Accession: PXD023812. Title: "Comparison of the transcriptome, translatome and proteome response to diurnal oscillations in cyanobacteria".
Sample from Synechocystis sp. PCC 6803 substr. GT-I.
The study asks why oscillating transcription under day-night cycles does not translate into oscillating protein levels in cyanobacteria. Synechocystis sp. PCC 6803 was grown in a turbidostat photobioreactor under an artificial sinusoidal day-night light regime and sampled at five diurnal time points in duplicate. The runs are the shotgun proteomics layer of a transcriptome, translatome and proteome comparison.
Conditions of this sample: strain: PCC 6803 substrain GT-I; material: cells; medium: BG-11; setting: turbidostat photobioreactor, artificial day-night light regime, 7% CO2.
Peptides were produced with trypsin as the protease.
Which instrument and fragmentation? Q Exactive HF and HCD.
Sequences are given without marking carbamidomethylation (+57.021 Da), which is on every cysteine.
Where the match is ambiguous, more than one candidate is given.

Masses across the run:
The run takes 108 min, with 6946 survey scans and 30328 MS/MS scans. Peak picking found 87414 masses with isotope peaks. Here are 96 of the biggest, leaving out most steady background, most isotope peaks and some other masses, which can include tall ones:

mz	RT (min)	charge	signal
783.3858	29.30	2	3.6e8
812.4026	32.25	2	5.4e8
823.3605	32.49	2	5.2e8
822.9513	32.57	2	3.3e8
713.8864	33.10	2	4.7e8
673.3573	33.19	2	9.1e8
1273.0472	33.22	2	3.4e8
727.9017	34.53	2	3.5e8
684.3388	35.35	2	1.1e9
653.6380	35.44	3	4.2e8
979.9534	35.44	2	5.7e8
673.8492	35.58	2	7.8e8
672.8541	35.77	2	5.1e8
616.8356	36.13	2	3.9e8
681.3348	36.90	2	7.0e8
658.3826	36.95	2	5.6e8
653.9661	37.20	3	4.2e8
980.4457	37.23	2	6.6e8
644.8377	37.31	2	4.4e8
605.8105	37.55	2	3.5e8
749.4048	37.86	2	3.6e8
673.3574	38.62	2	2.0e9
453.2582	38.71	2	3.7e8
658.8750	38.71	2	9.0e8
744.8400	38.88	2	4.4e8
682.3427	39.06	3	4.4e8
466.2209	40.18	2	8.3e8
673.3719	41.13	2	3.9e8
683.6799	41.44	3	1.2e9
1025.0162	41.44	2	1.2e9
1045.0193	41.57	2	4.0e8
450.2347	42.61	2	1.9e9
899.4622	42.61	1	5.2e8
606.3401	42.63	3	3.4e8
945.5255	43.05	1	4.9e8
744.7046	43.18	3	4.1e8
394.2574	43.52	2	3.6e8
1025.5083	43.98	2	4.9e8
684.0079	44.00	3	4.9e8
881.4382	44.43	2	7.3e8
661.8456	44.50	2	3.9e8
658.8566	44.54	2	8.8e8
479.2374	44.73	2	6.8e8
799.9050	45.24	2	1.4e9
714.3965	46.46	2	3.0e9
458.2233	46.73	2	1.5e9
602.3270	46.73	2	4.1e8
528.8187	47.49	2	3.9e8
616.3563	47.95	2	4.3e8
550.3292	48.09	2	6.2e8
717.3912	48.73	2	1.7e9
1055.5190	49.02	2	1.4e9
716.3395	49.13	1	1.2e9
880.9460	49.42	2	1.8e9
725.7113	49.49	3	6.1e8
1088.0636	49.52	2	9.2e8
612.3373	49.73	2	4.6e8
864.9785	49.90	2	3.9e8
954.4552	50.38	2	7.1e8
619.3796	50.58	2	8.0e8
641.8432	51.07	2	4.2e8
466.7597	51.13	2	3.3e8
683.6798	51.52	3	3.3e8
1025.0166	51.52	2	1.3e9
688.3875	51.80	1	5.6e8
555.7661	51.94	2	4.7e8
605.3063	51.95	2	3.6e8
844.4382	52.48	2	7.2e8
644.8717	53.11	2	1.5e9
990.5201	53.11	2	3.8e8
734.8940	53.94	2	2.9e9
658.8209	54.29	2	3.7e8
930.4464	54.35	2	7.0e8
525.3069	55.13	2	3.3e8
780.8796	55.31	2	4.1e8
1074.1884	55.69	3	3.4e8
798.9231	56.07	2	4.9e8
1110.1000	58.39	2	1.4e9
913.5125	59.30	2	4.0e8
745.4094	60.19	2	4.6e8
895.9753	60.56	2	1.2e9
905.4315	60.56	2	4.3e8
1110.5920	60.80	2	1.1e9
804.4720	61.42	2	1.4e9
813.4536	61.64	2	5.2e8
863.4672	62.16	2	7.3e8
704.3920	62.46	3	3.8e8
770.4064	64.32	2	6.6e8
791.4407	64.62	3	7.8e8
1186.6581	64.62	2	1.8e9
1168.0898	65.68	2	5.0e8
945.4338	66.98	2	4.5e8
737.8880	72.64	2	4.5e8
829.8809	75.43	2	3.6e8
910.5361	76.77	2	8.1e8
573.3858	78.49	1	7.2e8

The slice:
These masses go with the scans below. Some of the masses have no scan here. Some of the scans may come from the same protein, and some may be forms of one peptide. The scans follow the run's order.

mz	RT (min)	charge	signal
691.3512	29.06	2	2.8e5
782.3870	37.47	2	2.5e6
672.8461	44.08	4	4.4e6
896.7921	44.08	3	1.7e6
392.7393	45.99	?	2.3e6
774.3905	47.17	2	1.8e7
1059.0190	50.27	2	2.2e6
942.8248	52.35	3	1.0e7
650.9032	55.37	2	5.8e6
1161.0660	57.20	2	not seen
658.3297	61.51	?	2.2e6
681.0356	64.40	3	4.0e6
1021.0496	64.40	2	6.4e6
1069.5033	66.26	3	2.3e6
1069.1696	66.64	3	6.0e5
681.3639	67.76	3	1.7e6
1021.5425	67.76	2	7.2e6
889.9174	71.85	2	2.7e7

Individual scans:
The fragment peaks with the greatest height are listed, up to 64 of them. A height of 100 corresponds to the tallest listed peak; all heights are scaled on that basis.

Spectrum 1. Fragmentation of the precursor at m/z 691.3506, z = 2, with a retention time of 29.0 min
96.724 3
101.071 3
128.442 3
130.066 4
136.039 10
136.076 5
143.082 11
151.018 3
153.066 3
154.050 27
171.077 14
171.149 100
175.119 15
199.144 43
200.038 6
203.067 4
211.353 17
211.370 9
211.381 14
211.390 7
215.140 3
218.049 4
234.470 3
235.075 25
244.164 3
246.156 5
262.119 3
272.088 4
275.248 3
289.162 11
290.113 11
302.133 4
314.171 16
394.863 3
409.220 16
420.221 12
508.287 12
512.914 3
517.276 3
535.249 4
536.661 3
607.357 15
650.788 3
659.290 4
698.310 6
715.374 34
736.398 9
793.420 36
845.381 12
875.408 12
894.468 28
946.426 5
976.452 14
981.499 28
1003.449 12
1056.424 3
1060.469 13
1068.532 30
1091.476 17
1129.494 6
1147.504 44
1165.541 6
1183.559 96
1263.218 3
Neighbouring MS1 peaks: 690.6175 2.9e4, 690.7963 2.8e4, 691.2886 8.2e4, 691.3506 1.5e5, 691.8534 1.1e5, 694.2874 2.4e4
Candidate: VVDSSTGEVVYAR, firm
Ions assigned:
ion	m/z
y1	175.119
y2	246.156
y3	409.220
y4	508.287
y5	607.357
y6	736.398
y7	793.420
y8	894.468
y9	981.499
y10	1068.532
y11	1183.559
b2	199.144
b3	314.171
y11-H2O	1165.541
a2	171.149
int. DS	203.067
int. VDS	302.133
Imm-Y	136.076
Probably co-isolated: SM[Oxidation]SGGTFYDSGTR/2 at m/z 691.29, with b2 235.075, y4 420.221, y5 535.249, y6 698.310, y7 845.381, y8 946.426, y9 1003.449, y10 1060.469, y11 1147.504

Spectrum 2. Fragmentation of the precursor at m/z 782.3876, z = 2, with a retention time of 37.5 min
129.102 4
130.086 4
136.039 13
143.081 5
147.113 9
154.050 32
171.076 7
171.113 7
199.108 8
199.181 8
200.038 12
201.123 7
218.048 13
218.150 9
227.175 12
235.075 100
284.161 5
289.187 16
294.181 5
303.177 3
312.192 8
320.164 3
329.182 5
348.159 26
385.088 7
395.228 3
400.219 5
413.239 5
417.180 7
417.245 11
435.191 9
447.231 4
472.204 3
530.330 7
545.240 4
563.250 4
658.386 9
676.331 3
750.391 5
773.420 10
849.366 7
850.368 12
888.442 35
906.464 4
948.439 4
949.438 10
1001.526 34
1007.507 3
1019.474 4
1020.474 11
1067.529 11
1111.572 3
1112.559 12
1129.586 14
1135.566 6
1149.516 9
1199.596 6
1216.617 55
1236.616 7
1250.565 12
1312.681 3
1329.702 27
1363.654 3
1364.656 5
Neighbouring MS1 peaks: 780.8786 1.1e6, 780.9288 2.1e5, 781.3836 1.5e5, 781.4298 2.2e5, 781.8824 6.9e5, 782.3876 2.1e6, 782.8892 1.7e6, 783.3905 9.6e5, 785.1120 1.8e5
Candidate: SM[Oxidation]ISQLDDQLQAAK, firm
Ions assigned:
ion	m/z
y1	147.113
y2	218.150
y3	289.187
y4	417.245
y5	530.330
y6	658.386
y7	773.420
y8	888.442
y9	1001.526
y10	1129.586
y11	1216.617
y12	1329.702
b2	235.075
b3	348.159
b4	435.191
b5	563.250
b6	676.331
y1-H2O	129.102
y1-NH3	130.086
y2-NH3	201.123
y4-NH3	400.219
y10-H2O	1111.572
y10-NH3	1112.559
y11-NH3	1199.596
y12-NH3	1312.681
b2-CH4SO	171.076
b3-CH4SO	284.161
b4-H2O	417.180
b5-H2O	545.240
a3	320.164
precursor-CH4SO(2+)	750.391
int. AA	143.081
int. ISQ	329.182
int. QLDD	472.204

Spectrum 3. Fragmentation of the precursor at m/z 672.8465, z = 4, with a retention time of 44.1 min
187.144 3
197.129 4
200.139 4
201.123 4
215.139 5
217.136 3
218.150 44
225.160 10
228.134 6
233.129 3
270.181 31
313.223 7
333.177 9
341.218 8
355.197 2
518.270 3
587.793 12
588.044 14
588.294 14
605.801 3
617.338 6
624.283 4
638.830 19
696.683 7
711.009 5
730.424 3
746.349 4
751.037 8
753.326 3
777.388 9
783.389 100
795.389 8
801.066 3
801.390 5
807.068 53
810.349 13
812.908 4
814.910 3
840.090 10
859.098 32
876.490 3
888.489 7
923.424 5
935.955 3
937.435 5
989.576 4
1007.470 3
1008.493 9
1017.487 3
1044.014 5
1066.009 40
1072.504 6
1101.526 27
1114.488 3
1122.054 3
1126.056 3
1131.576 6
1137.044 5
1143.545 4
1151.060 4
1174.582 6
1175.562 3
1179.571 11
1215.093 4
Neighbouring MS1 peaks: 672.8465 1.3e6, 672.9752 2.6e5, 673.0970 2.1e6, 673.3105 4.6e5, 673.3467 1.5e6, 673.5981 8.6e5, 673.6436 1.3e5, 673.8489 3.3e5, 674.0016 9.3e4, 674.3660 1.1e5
Candidate: LGVAPYNESRPVELRPDFSLDDAK, good
Ions assigned:
ion	m/z
y2	218.150
y3	333.177
y7	795.389
y9	1007.470
y11(2+)	638.830
y18(3+)	696.683
y19(2+)	1126.056
y19(3+)	751.037
y20(2+)	1174.582
y20(3+)	783.389
y21(3+)	807.068
y22(3+)	840.090
y23(3+)	859.098
b3	270.181
b4	341.218
y2-H2O	200.139
y2-NH3	201.123
a4	313.223
int. PV	197.129
int. GVA	228.134

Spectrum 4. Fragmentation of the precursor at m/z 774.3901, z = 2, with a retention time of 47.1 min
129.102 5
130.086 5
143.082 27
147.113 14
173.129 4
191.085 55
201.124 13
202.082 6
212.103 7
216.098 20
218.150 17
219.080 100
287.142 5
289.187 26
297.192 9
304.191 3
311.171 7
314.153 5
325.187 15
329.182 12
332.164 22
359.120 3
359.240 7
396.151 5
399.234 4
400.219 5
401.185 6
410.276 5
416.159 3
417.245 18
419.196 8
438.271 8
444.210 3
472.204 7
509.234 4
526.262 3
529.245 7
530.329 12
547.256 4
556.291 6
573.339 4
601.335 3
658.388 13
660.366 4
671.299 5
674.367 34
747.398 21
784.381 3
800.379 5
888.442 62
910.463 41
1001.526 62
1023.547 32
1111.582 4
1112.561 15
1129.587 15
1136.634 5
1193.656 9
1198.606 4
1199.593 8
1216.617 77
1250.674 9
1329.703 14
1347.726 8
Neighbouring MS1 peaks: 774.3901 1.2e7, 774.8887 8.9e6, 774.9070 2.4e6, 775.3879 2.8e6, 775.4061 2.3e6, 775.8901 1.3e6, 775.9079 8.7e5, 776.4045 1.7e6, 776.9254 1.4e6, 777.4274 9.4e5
Relative to scan 2, this peptide measures about 16.00 Da lighter. The peaks in common include that scan's y4, y5, y6, y8, y9, y10, y11 and y12. Shifted by that mass: that scan's b2 to 219.080, b3 to 332.164, b4 to 419.196, b5 to 547.256.
Candidate: SMISQLDDQLQAAK, firm
Ions assigned:
ion	m/z
y1	147.113
y2	218.150
y3	289.187
y4	417.245
y5	530.329
y6	658.388
y8	888.442
y9	1001.526
y10	1129.587
y11	1216.617
y12	1329.703
b2	219.080
b3	332.164
b4	419.196
b5	547.256
y1-H2O	129.102
y1-NH3	130.086
y2-NH3	201.124
y4-H2O	399.234
y4-NH3	400.219
y10-H2O	1111.582
y10-NH3	1112.561
y10-H2O(2+)	556.291
y11-H2O	1198.606
y11-NH3	1199.593
b3-H2O	314.153
b4-H2O	401.185
b5-H2O	529.245
a2	191.085
int. AA	143.082
int. SQ	216.098
int. ISQ-H2O	311.171
int. ISQ	329.182
int. DDQ	359.120
int. SQLD	444.210
int. QLDD	472.204
Probably co-isolated: SNPGGLLYSSVDIAR/2 at m/z 774.90, with b2 202.082, y3 359.240, b6 526.262, y5 573.339, y6 660.366, y7 747.398, y8 910.463, y9 1023.547, y10 1136.634, y11 1193.656, y12 1250.674, y13 1347.726

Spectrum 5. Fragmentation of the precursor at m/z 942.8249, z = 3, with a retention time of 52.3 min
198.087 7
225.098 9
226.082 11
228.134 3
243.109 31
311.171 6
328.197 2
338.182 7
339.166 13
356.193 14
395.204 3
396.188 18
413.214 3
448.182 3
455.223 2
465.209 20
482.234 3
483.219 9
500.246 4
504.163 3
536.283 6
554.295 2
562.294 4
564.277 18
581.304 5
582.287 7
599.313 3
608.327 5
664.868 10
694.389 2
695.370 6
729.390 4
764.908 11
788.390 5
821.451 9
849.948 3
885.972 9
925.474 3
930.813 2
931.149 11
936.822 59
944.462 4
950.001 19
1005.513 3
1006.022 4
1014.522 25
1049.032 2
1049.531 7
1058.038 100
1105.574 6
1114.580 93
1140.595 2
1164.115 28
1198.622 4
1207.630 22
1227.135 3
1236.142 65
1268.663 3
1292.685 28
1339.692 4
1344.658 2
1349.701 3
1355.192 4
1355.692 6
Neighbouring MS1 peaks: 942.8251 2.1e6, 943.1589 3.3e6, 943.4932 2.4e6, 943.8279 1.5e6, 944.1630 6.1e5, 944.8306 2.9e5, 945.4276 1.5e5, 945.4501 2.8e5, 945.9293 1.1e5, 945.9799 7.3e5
Candidate: QNLGSVLSEQELAELGLTRPETSAQR, firm
Ions assigned:
ion	m/z
y5	562.294
y7	788.390
y11(2+)	608.327
y12(2+)	664.868
y13(2+)	729.390
y14(2+)	764.908
y15(2+)	821.451
y16(2+)	885.972
y17(2+)	950.001
y18(2+)	1014.522
y19(2+)	1058.038
y20(2+)	1114.580
y21(2+)	1164.115
y22(2+)	1207.630
y23(2+)	1236.142
y24(2+)	1292.685
y25(2+)	1349.701
b2	243.109
b3	356.193
b4	413.214
b5	500.246
b6	599.313
b23(2+)	1227.135
y11-NH3	1198.622
y18-H2O(2+)	1005.513
y19-H2O(2+)	1049.032
y19-NH3(2+)	1049.531
y20-H2O(2+)	1105.574
b2-H2O	225.098
b2-NH3	226.082
b3-H2O	338.182
b3-NH3	339.166
b4-H2O	395.204
b4-NH3	396.188
b5-H2O	482.234
b5-NH3	483.219
b6-H2O	581.304
b6-NH3	582.287
b7-H2O	694.389
b7-NH3	695.370
a3	328.197
precursor-H2O(3+)	936.822
int. NL	228.134
y18-H2O(2+) M+1	1006.022

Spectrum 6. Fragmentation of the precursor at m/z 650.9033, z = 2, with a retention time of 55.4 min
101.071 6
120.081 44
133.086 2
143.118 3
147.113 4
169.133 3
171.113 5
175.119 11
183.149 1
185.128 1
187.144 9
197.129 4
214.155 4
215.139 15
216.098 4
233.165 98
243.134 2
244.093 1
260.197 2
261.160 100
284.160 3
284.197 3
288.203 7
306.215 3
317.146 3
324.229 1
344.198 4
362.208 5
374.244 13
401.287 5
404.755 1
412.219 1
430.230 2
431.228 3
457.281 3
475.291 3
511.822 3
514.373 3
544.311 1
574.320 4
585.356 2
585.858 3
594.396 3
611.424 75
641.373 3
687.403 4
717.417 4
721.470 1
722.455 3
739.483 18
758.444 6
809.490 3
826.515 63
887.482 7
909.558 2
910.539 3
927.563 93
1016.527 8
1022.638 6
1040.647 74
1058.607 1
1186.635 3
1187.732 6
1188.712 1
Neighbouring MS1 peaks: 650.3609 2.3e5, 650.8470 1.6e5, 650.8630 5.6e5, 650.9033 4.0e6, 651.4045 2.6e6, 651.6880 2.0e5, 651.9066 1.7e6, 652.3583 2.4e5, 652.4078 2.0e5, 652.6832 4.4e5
Candidate: FLLKETIPLAR, fair
Ions assigned:
ion	m/z
y1	175.119
y8	927.563
y9	1040.647
b2	261.160
b3	374.244
y8-H2O	909.558
y8-NH3	910.539
y9-H2O	1022.638
y9-H2O(2+)	511.822
a2	233.165
int. LA	185.128
int. TI-CO	187.144
int. TI-H2O	197.129
int. TI	215.139
int. IPL	324.229
Imm-F	120.081
Probably co-isolated: LGLEEALNEALK/2 at m/z 650.36, with y1 147.113, b2 171.113, y2 260.197, b3 284.197, y5 574.320, y6 687.403, y7 758.444, y8 887.482, y9 1016.527, y11 1186.635

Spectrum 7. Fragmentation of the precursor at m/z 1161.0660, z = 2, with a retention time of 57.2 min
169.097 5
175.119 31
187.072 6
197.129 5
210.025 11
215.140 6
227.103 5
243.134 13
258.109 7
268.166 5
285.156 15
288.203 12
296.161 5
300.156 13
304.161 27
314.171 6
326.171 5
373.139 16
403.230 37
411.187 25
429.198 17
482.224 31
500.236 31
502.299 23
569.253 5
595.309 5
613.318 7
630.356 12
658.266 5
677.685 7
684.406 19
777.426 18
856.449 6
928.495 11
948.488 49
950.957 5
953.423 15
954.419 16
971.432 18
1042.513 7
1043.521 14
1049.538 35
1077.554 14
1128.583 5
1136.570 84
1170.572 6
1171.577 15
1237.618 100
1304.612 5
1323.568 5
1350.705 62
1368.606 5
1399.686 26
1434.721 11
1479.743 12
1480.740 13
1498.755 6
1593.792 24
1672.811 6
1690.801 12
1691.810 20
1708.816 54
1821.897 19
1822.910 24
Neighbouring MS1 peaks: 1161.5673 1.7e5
Candidate: ELADALS[Formyl]NELTSTGNFQVVER, good
Ions assigned:
ion	m/z
y1	175.119
y2	304.161
y3	403.230
y4	502.299
y5	630.356
y6	777.426
y8	948.488
y9	1049.538
y10	1136.570
y11	1237.618
y12	1350.705
y13	1479.743
y14	1593.792
y15	1708.816
y16	1821.897
b2	243.134
b3	314.171
b4	429.198
b5	500.236
b6	613.318
b9	971.432
y15-H2O	1690.801
b3-H2O	296.161
b4-H2O	411.187
b5-H2O	482.224
b6-H2O	595.309
b9-H2O	953.423
a2	215.140
int. AD	187.072
int. ADA	258.109
int. LAD	300.156
b9-H2O M+1	954.419
y13 M+1	1480.740
y15-H2O M+1	1691.810
y16 M+1	1822.910

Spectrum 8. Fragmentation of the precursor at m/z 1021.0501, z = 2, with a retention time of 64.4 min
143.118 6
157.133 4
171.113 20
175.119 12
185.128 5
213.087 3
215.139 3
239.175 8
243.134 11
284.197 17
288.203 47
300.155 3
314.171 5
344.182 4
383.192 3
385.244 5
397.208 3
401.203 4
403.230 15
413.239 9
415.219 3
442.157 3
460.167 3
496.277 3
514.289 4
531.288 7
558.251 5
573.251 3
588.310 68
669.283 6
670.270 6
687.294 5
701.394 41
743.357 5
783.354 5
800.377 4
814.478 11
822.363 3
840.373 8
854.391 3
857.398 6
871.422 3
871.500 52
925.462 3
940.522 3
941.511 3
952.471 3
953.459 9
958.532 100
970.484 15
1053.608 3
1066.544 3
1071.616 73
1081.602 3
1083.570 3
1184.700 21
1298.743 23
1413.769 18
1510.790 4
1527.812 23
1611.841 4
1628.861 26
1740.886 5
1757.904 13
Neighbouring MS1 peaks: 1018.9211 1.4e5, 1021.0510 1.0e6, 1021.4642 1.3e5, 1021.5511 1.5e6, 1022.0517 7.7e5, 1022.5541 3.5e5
Candidate: VAIETNDNLLSGLLGQDLR, firm
Ions assigned:
ion	m/z
y1	175.119
y2	288.203
y3	403.230
y4	531.288
y5	588.310
y6	701.394
y7	814.478
y8	871.500
y9	958.532
y10	1071.616
y11	1184.700
y12	1298.743
y13	1413.769
y14	1527.812
y15	1628.861
y16	1757.904
b2	171.113
b3	284.197
b4	413.239
b5	514.289
b7	743.357
b8	857.398
b9	970.484
b10	1083.570
y9-H2O	940.522
y9-NH3	941.511
y10-H2O	1053.608
y15-NH3	1611.841
y16-NH3	1740.886
b5-H2O	496.277
b8-NH3	840.373
b9-H2O	952.471
b9-NH3	953.459
b10-NH3	1066.544
a2	143.118
a4	385.244
int. AI-CO	157.133
int. AI	185.128
int. IE-CO	215.139
int. IE	243.134
int. AIE	314.171
int. IET	344.182
int. AIET	415.219
int. ETND	460.167

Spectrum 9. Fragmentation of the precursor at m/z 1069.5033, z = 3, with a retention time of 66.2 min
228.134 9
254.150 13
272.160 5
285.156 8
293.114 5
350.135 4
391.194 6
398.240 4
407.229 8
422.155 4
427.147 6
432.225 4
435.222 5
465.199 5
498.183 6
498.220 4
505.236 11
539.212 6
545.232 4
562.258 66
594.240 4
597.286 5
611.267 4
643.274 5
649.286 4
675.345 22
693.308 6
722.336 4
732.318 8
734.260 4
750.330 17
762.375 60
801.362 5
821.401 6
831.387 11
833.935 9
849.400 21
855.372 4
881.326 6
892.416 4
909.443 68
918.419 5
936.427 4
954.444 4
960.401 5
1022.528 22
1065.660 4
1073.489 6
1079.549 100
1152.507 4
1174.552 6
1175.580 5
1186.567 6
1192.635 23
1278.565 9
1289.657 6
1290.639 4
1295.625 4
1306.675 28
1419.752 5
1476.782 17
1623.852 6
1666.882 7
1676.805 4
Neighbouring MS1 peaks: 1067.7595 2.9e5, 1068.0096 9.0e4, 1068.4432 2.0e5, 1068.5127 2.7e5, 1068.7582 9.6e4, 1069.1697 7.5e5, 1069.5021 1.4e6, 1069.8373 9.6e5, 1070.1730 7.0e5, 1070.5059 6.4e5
Candidate: VTAYEEGVSSESGGNN[Deamidated]FGLNLGLFSIGNSER with an M+1 precursor, tentative; alternatively VTAYEEGVSSESGGN[Deamidated]NFGLNLGLFSIGNSER with an M+1 precursor, tentative
Ions assigned for the first candidate:
ion	m/z
y3	391.194
y4	505.236
y5	562.258
y6	675.345
y7	762.375
y8	909.443
y9	1022.528
y10	1079.549
y11	1192.635
y12	1306.675
y13	1419.752
y14	1476.782
y15	1623.852
b3	272.160
b4	435.222
b6	693.308
b7	750.330
b8	849.400
b9	936.427
b11	1152.507
y5-NH3	545.232
y8-NH3	892.416
y12-NH3	1289.657
b3-H2O	254.150
b7-H2O	732.318
b8-H2O	831.387
b9-H2O	918.419
a4	407.229
a7	722.336
a8	821.401
int. LN	228.134
int. GLN	285.156
int. YE	293.114
int. GLNL	398.240
int. YEE	422.155
int. FGLN	432.225
int. TAYE	465.199

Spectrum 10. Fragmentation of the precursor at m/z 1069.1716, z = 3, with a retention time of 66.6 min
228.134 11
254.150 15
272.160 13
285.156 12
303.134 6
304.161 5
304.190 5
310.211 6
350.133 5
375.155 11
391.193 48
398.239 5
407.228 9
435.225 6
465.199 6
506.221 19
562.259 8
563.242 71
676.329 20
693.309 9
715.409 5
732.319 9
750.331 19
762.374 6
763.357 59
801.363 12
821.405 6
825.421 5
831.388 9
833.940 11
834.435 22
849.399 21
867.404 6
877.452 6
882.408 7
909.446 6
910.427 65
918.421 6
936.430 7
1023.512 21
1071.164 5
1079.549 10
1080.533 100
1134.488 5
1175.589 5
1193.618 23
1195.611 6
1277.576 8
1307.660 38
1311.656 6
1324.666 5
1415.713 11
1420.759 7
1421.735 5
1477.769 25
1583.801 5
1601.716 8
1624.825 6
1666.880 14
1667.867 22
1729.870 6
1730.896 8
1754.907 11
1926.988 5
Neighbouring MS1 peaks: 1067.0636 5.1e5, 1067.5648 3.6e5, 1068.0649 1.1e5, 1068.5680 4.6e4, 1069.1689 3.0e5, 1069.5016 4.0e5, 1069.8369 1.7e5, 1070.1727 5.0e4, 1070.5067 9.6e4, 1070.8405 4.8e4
Candidate: VTAYEEGVSSESGGNNFGLNLGLFSIGN[Deamidated]SER, firm
Ions assigned:
ion	m/z
y2	304.161
y3	391.193
y4	506.221
y5	563.242
y6	676.329
y7	763.357
y8	910.427
y9	1023.512
y10	1080.533
y11	1193.618
y12	1307.660
y14	1477.769
y15	1624.825
b3	272.160
b4	435.225
b6	693.309
b7	750.331
b8	849.399
b9	936.430
b3-H2O	254.150
b7-H2O	732.319
b8-H2O	831.388
b9-H2O	918.421
b11-H2O	1134.488
a4	407.228
a8	821.405
int. LN	228.134
int. GLN	285.156
int. GLNL	398.239
int. TAYE	465.199

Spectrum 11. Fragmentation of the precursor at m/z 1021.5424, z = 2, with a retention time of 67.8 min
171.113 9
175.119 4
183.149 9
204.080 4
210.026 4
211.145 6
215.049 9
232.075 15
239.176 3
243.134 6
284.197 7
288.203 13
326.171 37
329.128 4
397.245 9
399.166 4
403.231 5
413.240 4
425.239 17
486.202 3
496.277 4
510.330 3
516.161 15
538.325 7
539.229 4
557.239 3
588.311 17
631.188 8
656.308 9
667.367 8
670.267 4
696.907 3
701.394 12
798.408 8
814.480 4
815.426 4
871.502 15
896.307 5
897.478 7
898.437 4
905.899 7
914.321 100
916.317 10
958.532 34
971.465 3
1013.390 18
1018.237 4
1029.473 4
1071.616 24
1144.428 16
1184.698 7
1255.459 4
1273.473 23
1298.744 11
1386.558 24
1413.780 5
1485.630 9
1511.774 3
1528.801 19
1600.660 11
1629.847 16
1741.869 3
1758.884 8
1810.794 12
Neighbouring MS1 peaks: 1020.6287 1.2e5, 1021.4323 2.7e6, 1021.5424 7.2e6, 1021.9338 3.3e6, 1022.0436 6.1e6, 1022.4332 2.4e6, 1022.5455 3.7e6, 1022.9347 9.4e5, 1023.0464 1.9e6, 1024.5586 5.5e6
Compared with scan 8, this peptide measures about 0.98 Da heavier. The peaks in common include that scan's y6, y7, y8, y9, y10, y11, y12 and y13. Shifted by that mass: that scan's b9 to 971.465, y14 to 1528.801, y15 to 1629.847, y16 to 1758.884.
Candidate: VAIETN[Deamidated]DNLLSGLLGQDLR, firm
Ions assigned:
ion	m/z
y1	175.119
y2	288.203
y3	403.231
y5	588.311
y6	701.394
y7	814.480
y8	871.502
y9	958.532
y10	1071.616
y11	1184.698
y12	1298.744
y13	1413.780
y14	1528.801
y15	1629.847
y15(2+)	815.426
y16	1758.884
b2	171.113
b3	284.197
b4	413.240
b9	971.465
y16-NH3	1741.869
b5-H2O	496.277

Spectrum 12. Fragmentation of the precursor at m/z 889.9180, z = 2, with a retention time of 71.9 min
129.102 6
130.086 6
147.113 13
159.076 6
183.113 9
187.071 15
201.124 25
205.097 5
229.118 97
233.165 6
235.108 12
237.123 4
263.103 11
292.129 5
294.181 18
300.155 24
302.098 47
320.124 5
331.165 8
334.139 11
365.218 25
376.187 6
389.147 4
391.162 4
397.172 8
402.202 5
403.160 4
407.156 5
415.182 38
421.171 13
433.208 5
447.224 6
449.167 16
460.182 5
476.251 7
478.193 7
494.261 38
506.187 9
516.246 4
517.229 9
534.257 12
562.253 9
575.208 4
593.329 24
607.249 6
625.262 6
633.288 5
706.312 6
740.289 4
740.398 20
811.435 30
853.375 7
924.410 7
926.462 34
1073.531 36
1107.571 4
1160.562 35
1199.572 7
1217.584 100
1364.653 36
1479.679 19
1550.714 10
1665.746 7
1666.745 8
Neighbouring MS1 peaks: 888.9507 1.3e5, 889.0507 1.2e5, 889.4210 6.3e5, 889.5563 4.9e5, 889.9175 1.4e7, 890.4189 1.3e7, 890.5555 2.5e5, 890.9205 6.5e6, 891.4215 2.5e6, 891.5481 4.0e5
Candidate: no peptide assigned

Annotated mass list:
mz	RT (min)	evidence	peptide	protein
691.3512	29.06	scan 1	VVDSSTGEVVYAR	Sll1835 protein (P73111)
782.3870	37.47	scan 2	SM[Oxidation]ISQLDDQLQAAK	Ferredoxin (P74447)
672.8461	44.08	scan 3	LGVAPYNESRPVELRPDFSLDDAK	cpcC1
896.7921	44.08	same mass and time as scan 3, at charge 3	LGVAPYNESRPVELRPDFSLDDAK	cpcC1
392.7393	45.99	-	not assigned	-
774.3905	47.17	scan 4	SMISQLDDQLQAAK	Ferredoxin (P74447)
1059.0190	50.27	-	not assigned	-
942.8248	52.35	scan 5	QNLGSVLSEQELAELGLTRPETSAQR	Sll1835 protein (P73111)
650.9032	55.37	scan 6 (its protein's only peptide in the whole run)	FLLKETIPLAR (uncertain)	Slr0521 protein (Q55844), if the peptide is right (rests on one peptide)
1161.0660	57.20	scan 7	ELADALS[Formyl]NELTSTGNFQVVER	Sll1835 protein (P73111)
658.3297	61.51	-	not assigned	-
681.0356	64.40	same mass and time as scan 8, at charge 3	VAIETNDNLLSGLLGQDLR	Ferredoxin (P74447)
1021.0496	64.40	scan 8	VAIETNDNLLSGLLGQDLR	Ferredoxin (P74447)
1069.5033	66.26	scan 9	VTAYEEGVSSESGGNN[Deamidated]FGLNLGLFSIGNSER with an M+1 precursor (uncertain)	Sll1835 protein (P73111)
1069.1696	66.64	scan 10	VTAYEEGVSSESGGNNFGLNLGLFSIGN[Deamidated]SER	Sll1835 protein (P73111)
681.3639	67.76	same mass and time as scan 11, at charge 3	VAIETN[Deamidated]DNLLSGLLGQDLR	Ferredoxin (P74447)
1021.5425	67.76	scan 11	VAIETN[Deamidated]DNLLSGLLGQDLR	Ferredoxin (P74447)
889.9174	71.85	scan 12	not assigned	-

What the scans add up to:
- Scans 1, 5, 7, 9 and 10: 4 peptides of Sll1835 protein (sll1835, P73111). These scans cover residues 65-111, 125-155 and 169-181 of its 265 residues.
- Scans 2, 4, 8 and 11: 2 peptides of Ferredoxin (slr0148, P74447). These scans cover residues 40-58 and 164-177 of its 186 residues.